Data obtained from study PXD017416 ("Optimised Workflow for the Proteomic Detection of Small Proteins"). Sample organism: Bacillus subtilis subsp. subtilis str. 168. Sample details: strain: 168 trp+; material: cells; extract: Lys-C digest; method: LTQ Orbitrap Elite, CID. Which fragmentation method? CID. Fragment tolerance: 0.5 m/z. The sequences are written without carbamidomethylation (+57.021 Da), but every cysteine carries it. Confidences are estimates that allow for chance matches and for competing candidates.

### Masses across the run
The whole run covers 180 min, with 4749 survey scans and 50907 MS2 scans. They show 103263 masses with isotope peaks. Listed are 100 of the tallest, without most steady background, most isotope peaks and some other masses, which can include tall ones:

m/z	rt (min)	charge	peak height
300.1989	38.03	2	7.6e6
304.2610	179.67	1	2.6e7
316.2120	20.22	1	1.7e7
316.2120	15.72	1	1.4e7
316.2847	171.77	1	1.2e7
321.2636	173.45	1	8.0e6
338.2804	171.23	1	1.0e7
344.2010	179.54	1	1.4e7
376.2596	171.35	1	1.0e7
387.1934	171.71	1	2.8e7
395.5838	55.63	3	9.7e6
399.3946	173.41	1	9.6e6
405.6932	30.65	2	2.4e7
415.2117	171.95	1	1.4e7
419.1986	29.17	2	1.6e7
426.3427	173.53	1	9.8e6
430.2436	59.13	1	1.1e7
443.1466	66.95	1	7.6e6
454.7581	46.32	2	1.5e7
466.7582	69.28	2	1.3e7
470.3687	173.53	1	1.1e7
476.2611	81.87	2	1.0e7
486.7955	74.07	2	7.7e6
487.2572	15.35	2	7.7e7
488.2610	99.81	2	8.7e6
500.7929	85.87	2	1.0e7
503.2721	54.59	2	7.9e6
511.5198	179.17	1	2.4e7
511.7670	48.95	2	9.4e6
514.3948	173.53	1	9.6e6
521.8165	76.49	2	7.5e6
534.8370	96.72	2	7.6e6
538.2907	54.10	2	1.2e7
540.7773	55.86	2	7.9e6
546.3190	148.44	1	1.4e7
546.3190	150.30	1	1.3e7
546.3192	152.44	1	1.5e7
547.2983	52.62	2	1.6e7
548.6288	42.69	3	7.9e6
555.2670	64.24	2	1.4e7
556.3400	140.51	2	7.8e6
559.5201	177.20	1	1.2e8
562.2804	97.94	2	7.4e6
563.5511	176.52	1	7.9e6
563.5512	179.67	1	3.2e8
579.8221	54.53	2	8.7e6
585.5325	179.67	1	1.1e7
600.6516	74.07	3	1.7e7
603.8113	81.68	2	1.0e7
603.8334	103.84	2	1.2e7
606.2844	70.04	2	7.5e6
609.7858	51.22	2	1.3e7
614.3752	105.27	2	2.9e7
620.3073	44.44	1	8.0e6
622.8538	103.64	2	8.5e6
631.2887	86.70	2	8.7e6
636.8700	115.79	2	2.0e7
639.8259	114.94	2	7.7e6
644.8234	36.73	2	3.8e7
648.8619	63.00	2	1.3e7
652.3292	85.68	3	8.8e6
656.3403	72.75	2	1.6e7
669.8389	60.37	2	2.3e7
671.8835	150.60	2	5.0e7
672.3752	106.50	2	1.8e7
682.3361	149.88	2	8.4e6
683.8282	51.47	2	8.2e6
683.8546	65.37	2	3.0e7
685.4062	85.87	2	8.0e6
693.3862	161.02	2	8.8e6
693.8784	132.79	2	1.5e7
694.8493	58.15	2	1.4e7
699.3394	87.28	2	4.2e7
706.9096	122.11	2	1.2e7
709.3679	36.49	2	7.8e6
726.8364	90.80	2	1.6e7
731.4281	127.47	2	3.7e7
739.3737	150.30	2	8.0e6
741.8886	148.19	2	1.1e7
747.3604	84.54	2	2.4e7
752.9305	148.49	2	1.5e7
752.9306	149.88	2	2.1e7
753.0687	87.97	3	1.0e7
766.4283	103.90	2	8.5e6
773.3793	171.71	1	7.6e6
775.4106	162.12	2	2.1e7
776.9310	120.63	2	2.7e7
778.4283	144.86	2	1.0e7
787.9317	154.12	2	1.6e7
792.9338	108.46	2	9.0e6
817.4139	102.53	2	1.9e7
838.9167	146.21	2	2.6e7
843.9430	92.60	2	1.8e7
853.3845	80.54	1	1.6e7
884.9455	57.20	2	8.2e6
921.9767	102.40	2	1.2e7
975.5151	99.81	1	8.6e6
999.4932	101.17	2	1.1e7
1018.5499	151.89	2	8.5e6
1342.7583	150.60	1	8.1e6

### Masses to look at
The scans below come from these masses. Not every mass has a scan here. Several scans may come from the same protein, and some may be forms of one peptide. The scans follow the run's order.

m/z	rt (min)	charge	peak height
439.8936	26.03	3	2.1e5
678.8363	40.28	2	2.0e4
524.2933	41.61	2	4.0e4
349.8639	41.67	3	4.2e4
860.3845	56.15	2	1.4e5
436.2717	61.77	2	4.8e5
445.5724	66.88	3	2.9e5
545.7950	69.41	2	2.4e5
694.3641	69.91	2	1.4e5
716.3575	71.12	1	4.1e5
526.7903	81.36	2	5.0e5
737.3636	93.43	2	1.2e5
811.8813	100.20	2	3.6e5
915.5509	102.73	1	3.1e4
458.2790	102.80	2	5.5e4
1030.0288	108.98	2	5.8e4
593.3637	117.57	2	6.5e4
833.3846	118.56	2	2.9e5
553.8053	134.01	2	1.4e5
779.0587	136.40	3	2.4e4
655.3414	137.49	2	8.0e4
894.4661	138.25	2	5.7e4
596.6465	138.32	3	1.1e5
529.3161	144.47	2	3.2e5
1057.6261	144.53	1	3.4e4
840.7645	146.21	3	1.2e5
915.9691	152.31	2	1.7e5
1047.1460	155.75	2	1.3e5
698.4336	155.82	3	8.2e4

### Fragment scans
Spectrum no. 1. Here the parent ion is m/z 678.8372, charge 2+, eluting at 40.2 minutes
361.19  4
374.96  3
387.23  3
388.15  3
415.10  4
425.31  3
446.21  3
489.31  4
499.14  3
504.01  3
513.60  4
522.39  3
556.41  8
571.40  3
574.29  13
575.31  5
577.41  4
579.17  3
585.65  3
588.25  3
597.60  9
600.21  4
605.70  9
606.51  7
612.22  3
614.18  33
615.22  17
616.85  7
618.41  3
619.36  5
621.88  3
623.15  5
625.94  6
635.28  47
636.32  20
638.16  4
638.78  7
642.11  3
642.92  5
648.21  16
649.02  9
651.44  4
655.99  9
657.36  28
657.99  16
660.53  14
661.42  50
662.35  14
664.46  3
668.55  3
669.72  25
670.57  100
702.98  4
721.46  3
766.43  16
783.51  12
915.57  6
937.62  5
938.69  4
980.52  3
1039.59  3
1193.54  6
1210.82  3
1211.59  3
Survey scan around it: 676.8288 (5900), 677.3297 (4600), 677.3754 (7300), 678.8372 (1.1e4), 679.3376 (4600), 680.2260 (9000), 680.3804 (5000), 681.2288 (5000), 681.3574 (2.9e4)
Call: [Carbamyl]-RIEGHFPGASDK
P(correct): 80%
From: Putative adenine deaminase YerA (yerA, O34909), if the peptide is right
What each peak is: {"y6": 574.29, "y7": 721.46, "y9": 915.57, "b6": 783.51, "b8": 937.62, "y6-H2O": 556.41, "b3-NH3": 425.31, "b5-H2O": 618.41, "b5-NH3": 619.36, "b6-NH3": 766.43, "b11-NH3": 1193.54, "precursor-H2O^2": 669.72, "y6 13C": 575.31, "b8 13C": 938.69}

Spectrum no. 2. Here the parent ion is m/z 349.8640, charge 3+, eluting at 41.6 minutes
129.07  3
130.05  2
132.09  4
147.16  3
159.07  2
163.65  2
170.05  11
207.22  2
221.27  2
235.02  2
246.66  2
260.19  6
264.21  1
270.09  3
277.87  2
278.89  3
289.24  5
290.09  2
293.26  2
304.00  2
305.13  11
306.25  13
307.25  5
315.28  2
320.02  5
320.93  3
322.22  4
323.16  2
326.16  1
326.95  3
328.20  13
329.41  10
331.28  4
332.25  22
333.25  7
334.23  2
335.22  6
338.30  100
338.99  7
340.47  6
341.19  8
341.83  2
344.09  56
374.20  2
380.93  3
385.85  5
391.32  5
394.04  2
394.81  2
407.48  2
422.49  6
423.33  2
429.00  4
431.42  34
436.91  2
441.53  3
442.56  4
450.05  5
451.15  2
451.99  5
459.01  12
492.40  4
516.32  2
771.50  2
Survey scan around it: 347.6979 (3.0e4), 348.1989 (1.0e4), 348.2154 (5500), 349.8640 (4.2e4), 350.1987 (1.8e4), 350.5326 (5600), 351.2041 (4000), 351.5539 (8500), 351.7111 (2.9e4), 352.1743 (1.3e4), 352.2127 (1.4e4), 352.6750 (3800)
Call: WRVNTMIK
P(correct): 99%
From: Putative adenine deaminase YerA (yerA, O34909)
What each peak is: {"y1": 147.16, "y2": 260.19, "y3": 391.32, "y4": 492.40, "y4^2": 246.66, "y7^2": 431.42, "precursor-H2O^3": 344.09}

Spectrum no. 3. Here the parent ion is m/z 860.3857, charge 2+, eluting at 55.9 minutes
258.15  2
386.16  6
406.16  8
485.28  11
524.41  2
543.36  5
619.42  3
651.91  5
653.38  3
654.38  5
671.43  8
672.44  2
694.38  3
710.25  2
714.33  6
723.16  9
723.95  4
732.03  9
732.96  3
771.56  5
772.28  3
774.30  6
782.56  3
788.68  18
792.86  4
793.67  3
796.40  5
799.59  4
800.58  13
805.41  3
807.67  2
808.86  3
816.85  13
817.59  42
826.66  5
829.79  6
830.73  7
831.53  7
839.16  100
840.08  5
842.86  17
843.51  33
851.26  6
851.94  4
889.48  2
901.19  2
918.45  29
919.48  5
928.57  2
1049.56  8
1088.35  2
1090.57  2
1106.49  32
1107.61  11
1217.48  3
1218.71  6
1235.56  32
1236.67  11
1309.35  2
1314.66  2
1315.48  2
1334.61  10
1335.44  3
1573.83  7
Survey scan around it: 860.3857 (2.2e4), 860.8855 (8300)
Call: [Carbamyl]-TLQVEGMSCQHCVK
P(correct): 85%
From: Copper chaperone CopZ (copZ, O32221)
What each peak is: {"y3": 406.16, "y4": 543.36, "y7": 918.45, "y9": 1106.49, "y10": 1235.56, "y11": 1334.61, "y12^2": 732.03, "y13^2": 788.68, "b2": 258.15, "b3": 386.16, "b4": 485.28, "b8": 889.48, "b11": 1314.66, "b13": 1573.83, "y9-H2O": 1088.35, "y10-H2O": 1217.48, "y12-H2O^2": 723.16, "y7 13C": 919.48, "y9 13C": 1107.61, "y10 13C": 1236.67, "y11 13C": 1335.44}

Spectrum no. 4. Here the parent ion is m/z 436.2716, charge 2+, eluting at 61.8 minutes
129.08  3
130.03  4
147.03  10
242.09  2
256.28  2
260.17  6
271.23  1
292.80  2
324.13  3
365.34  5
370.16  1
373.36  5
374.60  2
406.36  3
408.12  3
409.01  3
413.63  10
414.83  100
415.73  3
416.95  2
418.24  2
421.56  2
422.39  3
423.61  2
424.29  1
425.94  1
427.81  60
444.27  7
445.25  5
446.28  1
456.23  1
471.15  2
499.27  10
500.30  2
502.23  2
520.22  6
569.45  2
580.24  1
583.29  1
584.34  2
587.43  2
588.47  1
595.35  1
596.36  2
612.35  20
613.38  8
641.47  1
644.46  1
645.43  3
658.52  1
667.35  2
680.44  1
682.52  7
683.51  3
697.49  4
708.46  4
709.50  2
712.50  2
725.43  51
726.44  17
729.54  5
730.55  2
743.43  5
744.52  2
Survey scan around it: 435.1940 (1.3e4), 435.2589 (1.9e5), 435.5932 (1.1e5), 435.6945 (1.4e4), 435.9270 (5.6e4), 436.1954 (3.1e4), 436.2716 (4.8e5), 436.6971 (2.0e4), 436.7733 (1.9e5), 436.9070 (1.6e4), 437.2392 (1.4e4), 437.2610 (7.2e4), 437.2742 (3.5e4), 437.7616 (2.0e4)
Call: [Carbamyl]-VARELLK
P(correct): 85%
From: 4-hydroxy-3-methylbut-2-en-1-yl diphosphate synthase (flavodoxin) (ispG, P54482)
What each peak is: {"y1": 147.03, "y2": 260.17, "y3": 373.36, "y6": 729.54, "y6^2": 365.34, "b4": 499.27, "b5": 612.35, "b6": 725.43, "y1-H2O": 129.08, "y1-NH3": 130.03, "y6-NH3": 712.50, "b6-NH3": 708.46, "b4 13C": 500.30, "b5 13C": 613.38, "b6-NH3 13C": 709.50, "b6 13C": 726.44, "y6 13C": 730.55}

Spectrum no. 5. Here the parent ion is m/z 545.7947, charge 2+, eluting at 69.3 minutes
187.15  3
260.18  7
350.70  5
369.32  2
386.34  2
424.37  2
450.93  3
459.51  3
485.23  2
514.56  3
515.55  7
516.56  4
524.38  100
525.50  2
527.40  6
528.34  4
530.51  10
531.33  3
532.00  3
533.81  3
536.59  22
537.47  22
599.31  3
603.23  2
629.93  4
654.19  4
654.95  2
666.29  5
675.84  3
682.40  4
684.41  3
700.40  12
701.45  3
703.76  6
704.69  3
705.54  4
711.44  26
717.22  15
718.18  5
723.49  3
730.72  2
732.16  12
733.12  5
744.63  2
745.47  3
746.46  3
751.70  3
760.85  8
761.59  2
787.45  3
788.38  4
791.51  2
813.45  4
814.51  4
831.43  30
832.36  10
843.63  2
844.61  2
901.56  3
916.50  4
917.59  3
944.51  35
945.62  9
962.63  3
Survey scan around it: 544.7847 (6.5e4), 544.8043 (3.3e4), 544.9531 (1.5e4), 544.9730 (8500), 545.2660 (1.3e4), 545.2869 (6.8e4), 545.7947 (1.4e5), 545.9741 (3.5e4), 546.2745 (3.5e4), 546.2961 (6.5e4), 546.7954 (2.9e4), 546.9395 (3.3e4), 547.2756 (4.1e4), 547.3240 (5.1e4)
Call: [Carbamyl]-WRVNTMIK
P(correct): 85%
From: Putative adenine deaminase YerA (yerA, O34909)
What each peak is: {"y2": 260.18, "y6": 705.54, "b2": 386.34, "b3": 485.23, "b4": 599.31, "b5": 700.40, "b6": 831.43, "b7": 944.51, "b2-NH3": 369.32, "b5-H2O": 682.40, "b6-H2O": 813.45, "precursor-H2O^2": 536.59, "b5 13C": 701.45, "b6 13C": 832.36, "b7 13C": 945.62}

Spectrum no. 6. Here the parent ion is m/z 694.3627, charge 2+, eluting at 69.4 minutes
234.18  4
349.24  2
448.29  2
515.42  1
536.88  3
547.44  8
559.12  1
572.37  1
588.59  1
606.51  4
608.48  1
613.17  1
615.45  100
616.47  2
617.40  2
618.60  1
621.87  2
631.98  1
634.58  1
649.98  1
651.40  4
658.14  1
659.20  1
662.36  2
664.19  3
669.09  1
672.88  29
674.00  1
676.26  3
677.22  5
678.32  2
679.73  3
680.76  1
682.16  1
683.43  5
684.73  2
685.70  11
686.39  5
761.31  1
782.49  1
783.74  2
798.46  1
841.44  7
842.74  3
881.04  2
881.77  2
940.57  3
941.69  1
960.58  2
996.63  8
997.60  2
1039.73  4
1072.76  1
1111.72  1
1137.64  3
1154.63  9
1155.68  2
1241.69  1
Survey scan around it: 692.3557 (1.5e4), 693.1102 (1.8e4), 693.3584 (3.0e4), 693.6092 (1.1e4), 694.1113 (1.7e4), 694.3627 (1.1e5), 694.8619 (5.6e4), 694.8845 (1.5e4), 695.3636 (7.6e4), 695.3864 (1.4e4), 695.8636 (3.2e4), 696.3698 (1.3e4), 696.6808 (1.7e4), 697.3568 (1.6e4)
Call: [Carbamyl]-DIRAQVDVVDSK
P(correct): 85%
From: Putative adenine deaminase YerA (yerA, O34909)
What each peak is: {"y2": 234.18, "y5": 547.44, "y6": 662.36, "y9": 960.58, "y11^2": 615.45, "b7": 841.44, "b8": 940.57, "b9": 1039.73, "b10": 1154.63, "b11": 1241.69, "y11-H2O^2": 606.51, "b10-NH3": 1137.64, "precursor-H2O^2": 685.70, "b8 13C": 941.69, "b10 13C": 1155.68}

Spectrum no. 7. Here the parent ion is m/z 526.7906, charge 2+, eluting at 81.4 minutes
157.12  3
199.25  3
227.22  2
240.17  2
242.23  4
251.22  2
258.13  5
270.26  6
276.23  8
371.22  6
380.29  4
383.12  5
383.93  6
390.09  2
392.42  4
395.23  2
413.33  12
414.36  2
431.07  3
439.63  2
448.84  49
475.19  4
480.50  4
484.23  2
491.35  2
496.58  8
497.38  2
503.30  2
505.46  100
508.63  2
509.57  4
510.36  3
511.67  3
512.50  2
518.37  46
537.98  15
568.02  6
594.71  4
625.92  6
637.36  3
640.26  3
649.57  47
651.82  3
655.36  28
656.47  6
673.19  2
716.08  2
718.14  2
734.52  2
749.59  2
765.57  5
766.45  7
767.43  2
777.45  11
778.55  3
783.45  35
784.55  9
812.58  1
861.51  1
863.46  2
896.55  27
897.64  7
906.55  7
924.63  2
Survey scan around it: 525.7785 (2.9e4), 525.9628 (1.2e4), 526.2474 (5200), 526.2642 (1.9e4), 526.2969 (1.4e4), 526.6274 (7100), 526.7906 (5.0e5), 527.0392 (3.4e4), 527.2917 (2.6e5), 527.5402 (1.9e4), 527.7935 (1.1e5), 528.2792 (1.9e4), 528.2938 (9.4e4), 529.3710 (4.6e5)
Call: [Carbamyl]-ILQELHEK
P(correct): 70%
From: Putative adenine deaminase YerA (yerA, O34909), if the peptide is right
What each peak is: {"y2": 276.23, "y3": 413.33, "y5": 655.36, "y6": 783.45, "y7": 896.55, "y7^2": 448.84, "b1": 157.12, "b2": 270.26, "b6": 777.45, "b7": 906.55, "y2-H2O": 258.13, "y5-H2O": 637.36, "y6-NH3": 766.45, "b3-H2O": 380.29, "a2": 242.23, "y3 13C": 414.36, "y5 13C": 656.47, "y6-NH3 13C": 767.43, "b6 13C": 778.55, "y6 13C": 784.55, "y7 13C": 897.64}

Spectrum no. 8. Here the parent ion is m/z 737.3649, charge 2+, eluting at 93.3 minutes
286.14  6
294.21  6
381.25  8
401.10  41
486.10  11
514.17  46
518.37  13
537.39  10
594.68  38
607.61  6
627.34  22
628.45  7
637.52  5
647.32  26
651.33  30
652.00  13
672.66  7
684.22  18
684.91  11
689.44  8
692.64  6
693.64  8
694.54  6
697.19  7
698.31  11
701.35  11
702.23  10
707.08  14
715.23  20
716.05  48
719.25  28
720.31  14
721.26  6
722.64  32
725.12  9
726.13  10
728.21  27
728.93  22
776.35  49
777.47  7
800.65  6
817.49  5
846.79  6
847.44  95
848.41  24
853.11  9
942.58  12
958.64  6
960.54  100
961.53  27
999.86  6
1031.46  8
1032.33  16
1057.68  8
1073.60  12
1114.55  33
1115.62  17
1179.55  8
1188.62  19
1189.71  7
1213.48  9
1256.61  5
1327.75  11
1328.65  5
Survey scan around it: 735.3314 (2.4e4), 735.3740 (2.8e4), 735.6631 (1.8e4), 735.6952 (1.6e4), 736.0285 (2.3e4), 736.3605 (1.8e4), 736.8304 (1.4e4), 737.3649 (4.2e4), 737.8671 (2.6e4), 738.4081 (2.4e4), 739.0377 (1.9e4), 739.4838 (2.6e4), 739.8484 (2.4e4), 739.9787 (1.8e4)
Call: [Carbamyl]-EIDILAEEHYAK
P(correct): 90%
From: 4-hydroxy-3-methylbut-2-en-1-yl diphosphate synthase (flavodoxin) (ispG, P54482)
What each peak is: {"y3": 381.25, "y4": 518.37, "y5": 647.32, "y6": 776.35, "y7": 847.44, "y8": 960.54, "y9": 1073.60, "y9^2": 537.39, "y10": 1188.62, "y10^2": 594.68, "y11^2": 651.33, "b2": 286.14, "b3": 401.10, "b4": 514.17, "b5": 627.34, "b6": 698.31, "b10": 1256.61, "b11": 1327.75, "y8-H2O": 942.58, "precursor-H2O^2": 728.21, "b5 13C": 628.45, "y6 13C": 777.47, "y7 13C": 848.41, "y8 13C": 961.53, "y10 13C": 1189.71, "b11 13C": 1328.65}

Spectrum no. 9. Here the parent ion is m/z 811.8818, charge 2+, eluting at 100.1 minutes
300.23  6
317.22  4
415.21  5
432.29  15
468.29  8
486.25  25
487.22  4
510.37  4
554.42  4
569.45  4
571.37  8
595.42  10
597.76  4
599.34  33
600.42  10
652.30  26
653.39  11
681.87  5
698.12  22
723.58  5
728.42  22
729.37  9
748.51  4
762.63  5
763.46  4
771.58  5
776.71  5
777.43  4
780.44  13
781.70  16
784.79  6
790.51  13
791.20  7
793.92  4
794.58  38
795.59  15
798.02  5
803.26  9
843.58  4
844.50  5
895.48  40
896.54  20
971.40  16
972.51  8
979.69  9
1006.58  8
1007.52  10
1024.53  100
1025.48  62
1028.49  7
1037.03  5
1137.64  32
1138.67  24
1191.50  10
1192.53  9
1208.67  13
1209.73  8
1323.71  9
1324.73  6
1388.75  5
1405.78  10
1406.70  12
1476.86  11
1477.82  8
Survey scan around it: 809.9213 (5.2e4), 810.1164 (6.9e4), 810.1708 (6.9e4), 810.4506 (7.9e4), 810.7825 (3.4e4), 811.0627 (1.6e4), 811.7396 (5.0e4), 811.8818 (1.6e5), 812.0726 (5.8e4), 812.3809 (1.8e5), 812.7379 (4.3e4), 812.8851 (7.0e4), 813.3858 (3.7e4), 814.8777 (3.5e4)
Call: DIADAIEDQGYDVAK
P(correct): 99%
From: Copper chaperone CopZ (copZ, O32221)
What each peak is: {"y3": 317.22, "y4": 432.29, "y5": 595.42, "y6": 652.30, "y7": 780.44, "y8": 895.48, "y9": 1024.53, "y10": 1137.64, "y10^2": 569.45, "y11": 1208.67, "y12": 1323.71, "y13^2": 698.12, "b4": 415.21, "b5": 486.25, "b6": 599.34, "b7": 728.42, "b8": 843.58, "b9": 971.40, "b10": 1028.49, "b11": 1191.50, "b13": 1405.78, "y9-H2O": 1006.58, "y9-NH3": 1007.52, "b5-H2O": 468.29, "b13-NH3": 1388.75, "a6": 571.37, "precursor-H2O^2": 803.26, "b5 13C": 487.22, "b6 13C": 600.42, "y6 13C": 653.39, "b7 13C": 729.37, "y8 13C": 896.54, "b9 13C": 972.51, "y9 13C": 1025.48, "y10 13C": 1138.67, "b11 13C": 1192.53, "y11 13C": 1209.73, "y12 13C": 1324.73}

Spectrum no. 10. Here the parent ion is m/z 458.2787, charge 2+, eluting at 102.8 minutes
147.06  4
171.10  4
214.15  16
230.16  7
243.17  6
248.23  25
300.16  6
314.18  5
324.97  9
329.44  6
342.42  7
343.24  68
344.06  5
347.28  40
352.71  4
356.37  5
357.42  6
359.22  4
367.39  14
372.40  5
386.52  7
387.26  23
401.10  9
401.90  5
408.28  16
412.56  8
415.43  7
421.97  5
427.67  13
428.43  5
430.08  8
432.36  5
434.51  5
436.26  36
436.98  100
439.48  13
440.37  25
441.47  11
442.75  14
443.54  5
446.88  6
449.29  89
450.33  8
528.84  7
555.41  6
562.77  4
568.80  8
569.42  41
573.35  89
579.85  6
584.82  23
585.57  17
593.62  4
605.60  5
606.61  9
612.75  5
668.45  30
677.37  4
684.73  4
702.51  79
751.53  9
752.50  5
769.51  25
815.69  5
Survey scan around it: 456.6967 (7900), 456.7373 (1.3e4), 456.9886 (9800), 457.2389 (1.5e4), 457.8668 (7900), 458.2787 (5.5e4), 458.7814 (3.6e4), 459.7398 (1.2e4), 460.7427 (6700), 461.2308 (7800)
Call: [Carbamyl]-GLEIIVTK
P(correct): 90%
From: Adapter protein MecA 1 (mecA, P37958)
What each peak is: {"y2": 248.23, "y3": 347.28, "y5": 573.35, "y6": 702.51, "y7": 815.69, "y7^2": 408.28, "b2": 214.15, "b3": 343.24, "b5": 569.42, "b6": 668.45, "b7": 769.51, "y2-H2O": 230.16, "y5-H2O": 555.41, "b7-H2O": 751.53, "precursor-H2O^2": 449.29, "b7-H2O 13C": 752.50}

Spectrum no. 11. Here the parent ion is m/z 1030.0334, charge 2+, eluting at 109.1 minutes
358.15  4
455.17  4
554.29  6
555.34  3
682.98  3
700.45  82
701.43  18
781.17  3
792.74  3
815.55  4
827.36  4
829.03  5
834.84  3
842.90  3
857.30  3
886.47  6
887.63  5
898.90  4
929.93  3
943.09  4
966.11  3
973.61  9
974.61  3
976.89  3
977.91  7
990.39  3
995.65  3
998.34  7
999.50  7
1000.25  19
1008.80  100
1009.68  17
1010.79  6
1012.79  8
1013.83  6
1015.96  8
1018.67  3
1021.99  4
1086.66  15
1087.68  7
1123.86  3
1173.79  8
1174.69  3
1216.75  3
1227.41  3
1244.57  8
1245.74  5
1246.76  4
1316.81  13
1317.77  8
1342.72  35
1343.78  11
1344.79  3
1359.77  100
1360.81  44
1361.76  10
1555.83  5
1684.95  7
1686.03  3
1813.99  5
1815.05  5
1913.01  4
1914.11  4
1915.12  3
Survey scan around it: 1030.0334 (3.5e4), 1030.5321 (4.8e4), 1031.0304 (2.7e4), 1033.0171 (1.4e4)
Call: [Carbamyl]-GIGNTMRISLSADPVEEVK
P(correct): 65%
From: 4-hydroxy-3-methylbut-2-en-1-yl diphosphate synthase (flavodoxin) (ispG, P54482), if the peptide is right
What each peak is: {"y6": 700.45, "y7": 815.55, "b13": 1359.77, "b15": 1555.83, "b16": 1684.95, "b17": 1813.99, "b18": 1913.01, "y15-H2O^2": 829.03, "b13-NH3": 1342.72, "a12": 1216.75, "y9 or b9": 973.61, "y10 or b10": 1086.66, "y11 or b11": 1173.79, "y6 13C": 701.43, "b13-NH3 13C": 1343.78, "b13 13C": 1360.81, "b16 13C": 1686.03, "b17 13C": 1815.05, "b18 13C": 1914.11}

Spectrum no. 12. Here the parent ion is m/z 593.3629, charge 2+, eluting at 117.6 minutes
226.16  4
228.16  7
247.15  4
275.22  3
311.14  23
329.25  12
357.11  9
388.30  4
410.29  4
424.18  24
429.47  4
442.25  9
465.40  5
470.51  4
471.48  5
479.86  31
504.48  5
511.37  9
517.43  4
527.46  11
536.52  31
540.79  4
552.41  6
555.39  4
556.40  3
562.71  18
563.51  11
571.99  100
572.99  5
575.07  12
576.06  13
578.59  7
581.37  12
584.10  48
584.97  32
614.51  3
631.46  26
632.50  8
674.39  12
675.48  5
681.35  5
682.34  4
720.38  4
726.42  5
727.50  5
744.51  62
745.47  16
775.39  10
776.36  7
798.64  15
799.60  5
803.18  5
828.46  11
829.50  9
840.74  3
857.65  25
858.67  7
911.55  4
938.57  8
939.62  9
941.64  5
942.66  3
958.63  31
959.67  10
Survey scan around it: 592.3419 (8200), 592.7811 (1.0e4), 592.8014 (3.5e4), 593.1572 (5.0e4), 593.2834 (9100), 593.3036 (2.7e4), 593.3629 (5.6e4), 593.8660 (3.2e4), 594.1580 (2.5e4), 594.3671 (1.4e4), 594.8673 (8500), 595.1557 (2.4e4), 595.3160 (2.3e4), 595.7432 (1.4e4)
Call: [Carbamyl]-ALTILNELKK
P(correct): 85%
From: Putative adenine deaminase YerA (yerA, O34909)
What each peak is: {"y2": 275.22, "y3": 388.30, "y4": 517.43, "y5": 631.46, "y6": 744.51, "y7": 857.65, "y7^2": 429.47, "y8": 958.63, "y8^2": 479.86, "y9^2": 536.52, "b2": 228.16, "b3": 329.25, "b4": 442.25, "b5": 555.39, "b7": 798.64, "b8": 911.55, "y5-NH3": 614.51, "y6-H2O": 726.42, "y6-NH3": 727.50, "y8-NH3": 941.64, "b3-H2O": 311.14, "a5 or y9-H2O^2": 527.46, "precursor-H2O^2": 584.10, "y5 13C": 632.50, "y6 13C": 745.47, "b7 13C": 799.60, "y7 13C": 858.67, "y8-NH3 13C": 942.66, "y8 13C": 959.67}

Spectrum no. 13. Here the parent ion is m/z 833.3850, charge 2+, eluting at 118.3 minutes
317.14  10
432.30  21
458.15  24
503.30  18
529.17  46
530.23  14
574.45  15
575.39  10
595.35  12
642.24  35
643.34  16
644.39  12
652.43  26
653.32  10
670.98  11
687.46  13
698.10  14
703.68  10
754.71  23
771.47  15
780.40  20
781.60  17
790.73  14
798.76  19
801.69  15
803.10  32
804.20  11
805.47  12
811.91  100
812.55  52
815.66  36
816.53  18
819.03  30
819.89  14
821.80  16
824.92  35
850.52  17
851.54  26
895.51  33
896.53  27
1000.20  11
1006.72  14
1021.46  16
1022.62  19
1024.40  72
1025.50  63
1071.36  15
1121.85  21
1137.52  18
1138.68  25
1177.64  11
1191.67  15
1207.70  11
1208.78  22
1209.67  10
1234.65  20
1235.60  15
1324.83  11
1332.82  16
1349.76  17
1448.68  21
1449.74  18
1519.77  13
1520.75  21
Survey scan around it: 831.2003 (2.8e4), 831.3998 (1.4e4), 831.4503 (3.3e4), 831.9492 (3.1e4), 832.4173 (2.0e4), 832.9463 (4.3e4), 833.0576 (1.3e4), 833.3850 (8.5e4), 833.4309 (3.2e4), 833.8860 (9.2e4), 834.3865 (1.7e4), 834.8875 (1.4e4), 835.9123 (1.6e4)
Relative to scan 9, this peptide measures about 43.01 Da heavier. Shared peaks include scan 9's y5, y6, y7, y8, y9, y10, y11 and y13^2. Shifted by that mass: scan 9's b4 to 458.15, b5 to 529.17, b6 to 642.24, b7 to 771.47, b10 to 1071.36.
Call: [Carbamyl]-DIADAIEDQGYDVAK
P(correct): 90%
From: Copper chaperone CopZ (copZ, O32221)
What each peak is: {"y3": 317.14, "y4": 432.30, "y5": 595.35, "y6": 652.43, "y7": 780.40, "y8": 895.51, "y9": 1024.40, "y10": 1137.52, "y11": 1208.78, "y13^2": 698.10, "y14^2": 754.71, "b4": 458.15, "b5": 529.17, "b6": 642.24, "b7": 771.47, "b10": 1071.36, "b11": 1234.65, "b12": 1349.76, "b13": 1448.68, "b14": 1519.77, "y11-NH3": 1191.67, "b5 13C": 530.23, "b6 13C": 643.34, "y6 13C": 653.32, "y11 13C": 1209.67, "b11 13C": 1235.60, "b13 13C": 1449.74}

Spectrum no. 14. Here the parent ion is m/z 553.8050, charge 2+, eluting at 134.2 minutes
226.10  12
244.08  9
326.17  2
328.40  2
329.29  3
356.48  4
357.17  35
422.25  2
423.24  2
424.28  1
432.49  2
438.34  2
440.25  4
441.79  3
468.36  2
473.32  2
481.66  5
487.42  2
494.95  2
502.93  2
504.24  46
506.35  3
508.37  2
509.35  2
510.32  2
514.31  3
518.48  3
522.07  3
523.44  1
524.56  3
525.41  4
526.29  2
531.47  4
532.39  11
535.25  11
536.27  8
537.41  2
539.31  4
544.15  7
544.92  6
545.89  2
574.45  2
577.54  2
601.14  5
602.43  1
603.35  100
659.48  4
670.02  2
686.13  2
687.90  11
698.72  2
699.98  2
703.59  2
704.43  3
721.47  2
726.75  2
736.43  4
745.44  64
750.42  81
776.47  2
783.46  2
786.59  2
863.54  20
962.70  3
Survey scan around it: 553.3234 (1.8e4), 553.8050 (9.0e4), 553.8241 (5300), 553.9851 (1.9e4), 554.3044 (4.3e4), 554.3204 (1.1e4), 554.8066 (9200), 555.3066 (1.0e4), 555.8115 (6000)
Call: [Carbamyl]-TVLFPSIMR
P(correct): 90%
From: Putative adenine deaminase YerA (yerA, O34909)
What each peak is: {"y4": 506.35, "y5": 603.35, "y6": 750.42, "y7": 863.54, "y8": 962.70, "b2": 244.08, "b3": 357.17, "b4": 504.24, "b5": 601.14, "b2-H2O": 226.10, "a3": 329.29}

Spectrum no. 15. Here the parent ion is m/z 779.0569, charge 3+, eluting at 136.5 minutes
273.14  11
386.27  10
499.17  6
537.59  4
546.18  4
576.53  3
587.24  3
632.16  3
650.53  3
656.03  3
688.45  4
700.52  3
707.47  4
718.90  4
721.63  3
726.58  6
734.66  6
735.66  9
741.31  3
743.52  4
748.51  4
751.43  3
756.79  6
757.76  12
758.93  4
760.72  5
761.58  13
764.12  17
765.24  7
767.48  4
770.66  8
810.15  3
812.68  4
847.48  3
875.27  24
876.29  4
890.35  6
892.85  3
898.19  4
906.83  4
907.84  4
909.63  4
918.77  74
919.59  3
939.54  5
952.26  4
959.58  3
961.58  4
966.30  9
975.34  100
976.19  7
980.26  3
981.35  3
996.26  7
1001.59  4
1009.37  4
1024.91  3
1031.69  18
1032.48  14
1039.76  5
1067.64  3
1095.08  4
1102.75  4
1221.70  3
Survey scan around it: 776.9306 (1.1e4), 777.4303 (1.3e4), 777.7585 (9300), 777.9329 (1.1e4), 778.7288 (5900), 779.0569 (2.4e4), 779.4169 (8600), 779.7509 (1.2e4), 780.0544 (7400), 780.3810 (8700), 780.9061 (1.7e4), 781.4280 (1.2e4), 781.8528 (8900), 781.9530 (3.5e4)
Call: no confident match

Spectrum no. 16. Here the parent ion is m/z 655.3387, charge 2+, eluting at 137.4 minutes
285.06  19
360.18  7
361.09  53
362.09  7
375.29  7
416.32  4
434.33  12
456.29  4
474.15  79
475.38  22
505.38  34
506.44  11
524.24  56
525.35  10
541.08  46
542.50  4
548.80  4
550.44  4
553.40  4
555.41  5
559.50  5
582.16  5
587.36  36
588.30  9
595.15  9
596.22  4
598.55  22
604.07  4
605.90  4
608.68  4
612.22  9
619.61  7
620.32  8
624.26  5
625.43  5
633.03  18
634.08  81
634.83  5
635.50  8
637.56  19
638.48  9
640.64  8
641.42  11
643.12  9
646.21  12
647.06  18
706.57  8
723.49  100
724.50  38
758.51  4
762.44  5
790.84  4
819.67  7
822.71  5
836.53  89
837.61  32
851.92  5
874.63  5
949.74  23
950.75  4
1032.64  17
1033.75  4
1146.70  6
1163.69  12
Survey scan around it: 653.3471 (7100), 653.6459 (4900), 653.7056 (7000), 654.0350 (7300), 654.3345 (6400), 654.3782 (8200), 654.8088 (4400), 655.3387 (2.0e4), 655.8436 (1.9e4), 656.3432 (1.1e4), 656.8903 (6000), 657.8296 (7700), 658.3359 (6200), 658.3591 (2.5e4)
Call: [Carbamyl]-ADMLLAFARMK
P(correct): 90%
From: Putative adenine deaminase YerA (yerA, O34909)
What each peak is: {"y3": 434.33, "y4": 505.38, "y6": 723.49, "y7": 836.53, "y8": 949.74, "y9^2": 541.08, "y10^2": 598.55, "b3": 361.09, "b4": 474.15, "b5": 587.36, "b9": 1032.64, "b10": 1163.69, "y3-H2O": 416.32, "y5-NH3": 635.50, "b4-H2O": 456.29, "b10-NH3": 1146.70, "precursor-H2O^2": 646.21, "b3 13C": 362.09, "y4 13C": 506.44, "b5 13C": 588.30, "y6 13C": 724.50, "y7 13C": 837.61, "y8 13C": 950.75, "b9 13C": 1033.75}

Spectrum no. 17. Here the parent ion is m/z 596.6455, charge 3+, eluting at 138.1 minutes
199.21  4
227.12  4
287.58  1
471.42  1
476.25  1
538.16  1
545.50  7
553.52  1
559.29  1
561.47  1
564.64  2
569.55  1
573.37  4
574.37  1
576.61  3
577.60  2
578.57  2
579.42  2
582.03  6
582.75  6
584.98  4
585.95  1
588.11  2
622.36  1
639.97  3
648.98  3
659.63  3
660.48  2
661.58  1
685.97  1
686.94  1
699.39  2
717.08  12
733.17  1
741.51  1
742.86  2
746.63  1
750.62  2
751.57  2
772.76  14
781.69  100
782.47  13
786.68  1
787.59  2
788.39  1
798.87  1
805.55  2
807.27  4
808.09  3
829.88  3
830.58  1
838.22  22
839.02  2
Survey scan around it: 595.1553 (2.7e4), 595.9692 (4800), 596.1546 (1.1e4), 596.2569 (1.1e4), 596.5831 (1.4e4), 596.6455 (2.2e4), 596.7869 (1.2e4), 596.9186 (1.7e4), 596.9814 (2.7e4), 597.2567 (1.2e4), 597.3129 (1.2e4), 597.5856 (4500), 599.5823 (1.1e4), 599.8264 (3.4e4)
Call: ILEDLDFHDIIVSMK
P(correct): 99%
From: 4-hydroxy-3-methylbut-2-en-1-yl diphosphate synthase (flavodoxin) (ispG, P54482)
What each peak is: {"y9^2": 545.50, "y11^2": 659.63, "y12^2": 717.08, "y13^2": 781.69, "y14^2": 838.22, "b2": 227.12, "a2": 199.21, "y13-H2O^2 or y13-NH3^2": 772.76}

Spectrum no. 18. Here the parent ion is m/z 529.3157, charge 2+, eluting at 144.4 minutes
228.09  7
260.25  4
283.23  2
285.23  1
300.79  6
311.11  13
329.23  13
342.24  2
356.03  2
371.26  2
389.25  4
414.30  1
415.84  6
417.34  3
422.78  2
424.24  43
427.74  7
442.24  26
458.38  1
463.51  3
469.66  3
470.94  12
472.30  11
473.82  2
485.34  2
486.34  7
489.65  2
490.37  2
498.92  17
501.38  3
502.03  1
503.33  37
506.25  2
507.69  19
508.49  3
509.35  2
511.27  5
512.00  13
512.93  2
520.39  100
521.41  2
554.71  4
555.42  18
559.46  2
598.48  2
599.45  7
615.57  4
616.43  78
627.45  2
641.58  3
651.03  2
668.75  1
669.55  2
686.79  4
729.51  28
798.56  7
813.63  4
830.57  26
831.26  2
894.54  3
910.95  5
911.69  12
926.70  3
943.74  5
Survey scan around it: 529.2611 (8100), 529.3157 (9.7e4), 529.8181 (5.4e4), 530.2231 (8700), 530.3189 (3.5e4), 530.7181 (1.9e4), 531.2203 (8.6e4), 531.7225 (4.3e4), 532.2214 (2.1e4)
Against scan 12, the neutral mass is about 128.09 Da lighter. Shared peaks include scan 12's b2, b3, b4, b5, b7 and b8. Moved by the same mass: scan 12's y3 to 260.25 (y2 here), y4 to 389.25 (y3 here), y5 to 503.33 (y4 here), y6 to 616.43 (y5 here), y7 to 729.51 (y6 here).
Call: [Carbamyl]-ALTILNELK
P(correct): 90%
From: Putative adenine deaminase YerA (yerA, O34909)
What each peak is: {"y2": 260.25, "y3": 389.25, "y4": 503.33, "y5": 616.43, "y6": 729.51, "y7": 830.57, "y7^2": 415.84, "y8": 943.74, "y8^2": 472.30, "b2": 228.09, "b3": 329.23, "b4": 442.24, "b5": 555.42, "b7": 798.56, "b8": 911.69, "y4-H2O": 485.34, "y4-NH3": 486.34, "y5-NH3": 599.45, "y8-NH3": 926.70, "b3-H2O": 311.11, "b4-H2O": 424.24, "b8-NH3": 894.54, "precursor-H2O^2": 520.39}

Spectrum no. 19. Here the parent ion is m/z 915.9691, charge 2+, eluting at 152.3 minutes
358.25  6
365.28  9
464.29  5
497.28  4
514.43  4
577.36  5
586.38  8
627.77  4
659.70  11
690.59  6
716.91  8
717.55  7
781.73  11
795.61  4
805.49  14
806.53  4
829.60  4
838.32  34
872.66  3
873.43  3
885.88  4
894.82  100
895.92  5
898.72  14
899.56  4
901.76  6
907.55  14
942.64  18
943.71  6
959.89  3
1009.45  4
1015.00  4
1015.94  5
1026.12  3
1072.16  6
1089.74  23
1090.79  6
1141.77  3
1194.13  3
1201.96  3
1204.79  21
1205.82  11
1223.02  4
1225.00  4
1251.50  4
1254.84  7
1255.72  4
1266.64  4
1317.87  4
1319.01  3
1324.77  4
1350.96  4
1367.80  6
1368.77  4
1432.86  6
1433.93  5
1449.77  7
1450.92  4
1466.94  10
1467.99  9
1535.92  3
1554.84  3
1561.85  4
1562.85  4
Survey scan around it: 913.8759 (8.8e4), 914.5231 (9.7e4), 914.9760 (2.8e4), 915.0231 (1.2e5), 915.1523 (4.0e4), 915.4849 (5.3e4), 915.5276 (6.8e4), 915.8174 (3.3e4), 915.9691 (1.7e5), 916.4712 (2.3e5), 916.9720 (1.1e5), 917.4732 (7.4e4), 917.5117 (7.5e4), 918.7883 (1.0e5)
Relative to scan 17, this peptide measures about 43.01 Da heavier. Shared peaks include scan 17's y11^2, y12^2, y13^2 and y14^2.
Call: [Carbamyl]-ILEDLDFHDIIVSMK
P(correct): 80%
From: 4-hydroxy-3-methylbut-2-en-1-yl diphosphate synthase (flavodoxin) (ispG, P54482), if the peptide is right
What each peak is: {"y3": 365.28, "y4": 464.29, "y5": 577.36, "y6": 690.59, "y7": 805.49, "y8": 942.64, "y9": 1089.74, "y10": 1204.79, "y11": 1317.87, "y11^2": 659.70, "y12": 1432.86, "y12^2": 716.91, "y13": 1561.85, "y13^2": 781.73, "y14^2": 838.32, "b4": 514.43, "b9": 1141.77, "b10": 1254.84, "b11": 1367.80, "b12": 1466.94, "b13-H2O": 1535.92, "y7 13C": 806.53, "y8 13C": 943.71, "y9 13C": 1090.79, "y10 13C": 1205.82, "b10 13C": 1255.72, "y11 13C": 1319.01, "b11 13C": 1368.77, "y12 13C": 1433.93, "b12 13C": 1467.99, "y13 13C": 1562.85}

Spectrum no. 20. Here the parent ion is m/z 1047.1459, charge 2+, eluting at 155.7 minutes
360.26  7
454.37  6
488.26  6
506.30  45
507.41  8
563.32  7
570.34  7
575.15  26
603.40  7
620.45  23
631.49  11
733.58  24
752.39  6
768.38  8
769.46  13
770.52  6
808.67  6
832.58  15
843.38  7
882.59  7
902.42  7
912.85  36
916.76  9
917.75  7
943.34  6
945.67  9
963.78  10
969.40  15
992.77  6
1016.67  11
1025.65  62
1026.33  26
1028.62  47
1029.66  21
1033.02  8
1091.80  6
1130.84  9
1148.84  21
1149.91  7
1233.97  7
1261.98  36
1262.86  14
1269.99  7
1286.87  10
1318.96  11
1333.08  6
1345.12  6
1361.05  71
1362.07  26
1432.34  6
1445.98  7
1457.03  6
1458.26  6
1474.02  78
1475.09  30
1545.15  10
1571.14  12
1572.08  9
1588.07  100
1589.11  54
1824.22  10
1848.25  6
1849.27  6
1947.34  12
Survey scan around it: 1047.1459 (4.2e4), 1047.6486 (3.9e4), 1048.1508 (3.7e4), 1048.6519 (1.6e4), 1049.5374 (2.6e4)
Call: [Carbamyl]-LLPTLLLRNALVLNPYVK
P(correct): 85%
From: Putative adenine deaminase YerA (yerA, O34909)
What each peak is: {"y4": 506.30, "y5": 620.45, "y6": 733.58, "y7": 832.58, "y8": 945.67, "y9": 1016.67, "y11": 1286.87, "y16": 1824.22, "y16^2": 912.85, "y17^2": 969.40, "b8": 963.78, "b10": 1148.84, "b10^2": 575.15, "b11": 1261.98, "b11^2": 631.49, "b12": 1361.05, "b13": 1474.02, "b14": 1588.07, "b16": 1848.25, "b17": 1947.34, "y5-NH3": 603.40, "b5-H2O": 563.32, "b13-NH3": 1457.03, "b14-NH3": 1571.14, "a11": 1233.97, "a13": 1445.98, "y10 or b10-H2O": 1130.84, "y4 13C": 507.41, "b10 13C": 1149.91, "b11 13C": 1262.86, "b12 13C": 1362.07, "b13 13C": 1475.09, "b14-NH3 13C": 1572.08, "b14 13C": 1589.11, "b16 13C": 1849.27}

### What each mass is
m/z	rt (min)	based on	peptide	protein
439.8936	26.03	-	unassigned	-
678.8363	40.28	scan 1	[Carbamyl]-RIEGHFPGASDK (uncertain)	yerA, if the peptide is right
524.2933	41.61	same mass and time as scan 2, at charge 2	WRVNTMIK	yerA
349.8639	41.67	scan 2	WRVNTMIK	yerA
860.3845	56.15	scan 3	[Carbamyl]-TLQVEGMSCQHCVK	copZ
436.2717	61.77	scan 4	[Carbamyl]-VARELLK	ispG
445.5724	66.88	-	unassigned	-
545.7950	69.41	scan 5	[Carbamyl]-WRVNTMIK	yerA
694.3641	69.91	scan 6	[Carbamyl]-DIRAQVDVVDSK	yerA
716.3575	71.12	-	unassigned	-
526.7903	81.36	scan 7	[Carbamyl]-ILQELHEK (uncertain)	yerA, if the peptide is right
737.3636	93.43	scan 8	[Carbamyl]-EIDILAEEHYAK	ispG
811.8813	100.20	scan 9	DIADAIEDQGYDVAK	copZ
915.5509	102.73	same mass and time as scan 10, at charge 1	[Carbamyl]-GLEIIVTK	mecA
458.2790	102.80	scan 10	[Carbamyl]-GLEIIVTK	mecA
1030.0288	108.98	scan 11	[Carbamyl]-GIGNTMRISLSADPVEEVK (uncertain)	ispG, if the peptide is right
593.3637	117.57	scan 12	[Carbamyl]-ALTILNELKK	yerA
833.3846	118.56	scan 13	[Carbamyl]-DIADAIEDQGYDVAK	copZ
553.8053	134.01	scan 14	[Carbamyl]-TVLFPSIMR	yerA
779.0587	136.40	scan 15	unassigned	-
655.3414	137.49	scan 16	[Carbamyl]-ADMLLAFARMK	yerA
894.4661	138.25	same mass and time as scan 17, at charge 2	ILEDLDFHDIIVSMK	ispG
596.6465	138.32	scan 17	ILEDLDFHDIIVSMK	ispG
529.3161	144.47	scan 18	[Carbamyl]-ALTILNELK	yerA
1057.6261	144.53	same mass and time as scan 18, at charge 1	[Carbamyl]-ALTILNELK	yerA
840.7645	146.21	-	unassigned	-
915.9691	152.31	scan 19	[Carbamyl]-ILEDLDFHDIIVSMK (uncertain)	ispG, if the peptide is right
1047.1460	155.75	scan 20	[Carbamyl]-LLPTLLLRNALVLNPYVK	yerA
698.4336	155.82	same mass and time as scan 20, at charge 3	[Carbamyl]-LLPTLLLRNALVLNPYVK	yerA

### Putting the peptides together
- Scans 2, 5, 6, 12, 14, 16, 18 and 20: 7 peptides of Putative adenine deaminase YerA (yerA, O34909). These scans cover residues 12-41, 127-136, 444-451, 478-488 and 572-580 of its 580 residues. Scans 1 and 7 may belong here too.
- Scans 3, 9 and 13: 2 peptides of Copper chaperone CopZ (copZ, O32221). These scans cover residues 5-18 and 55-69 of its 69 residues.
- Scans 4, 8 and 17: 3 peptides of 4-hydroxy-3-methylbut-2-en-1-yl diphosphate synthase (flavodoxin) (ispG, P54482). These scans cover residues 167-181, 250-256 and 351-362 of its 377 residues. Scans 11 and 19 may belong here too.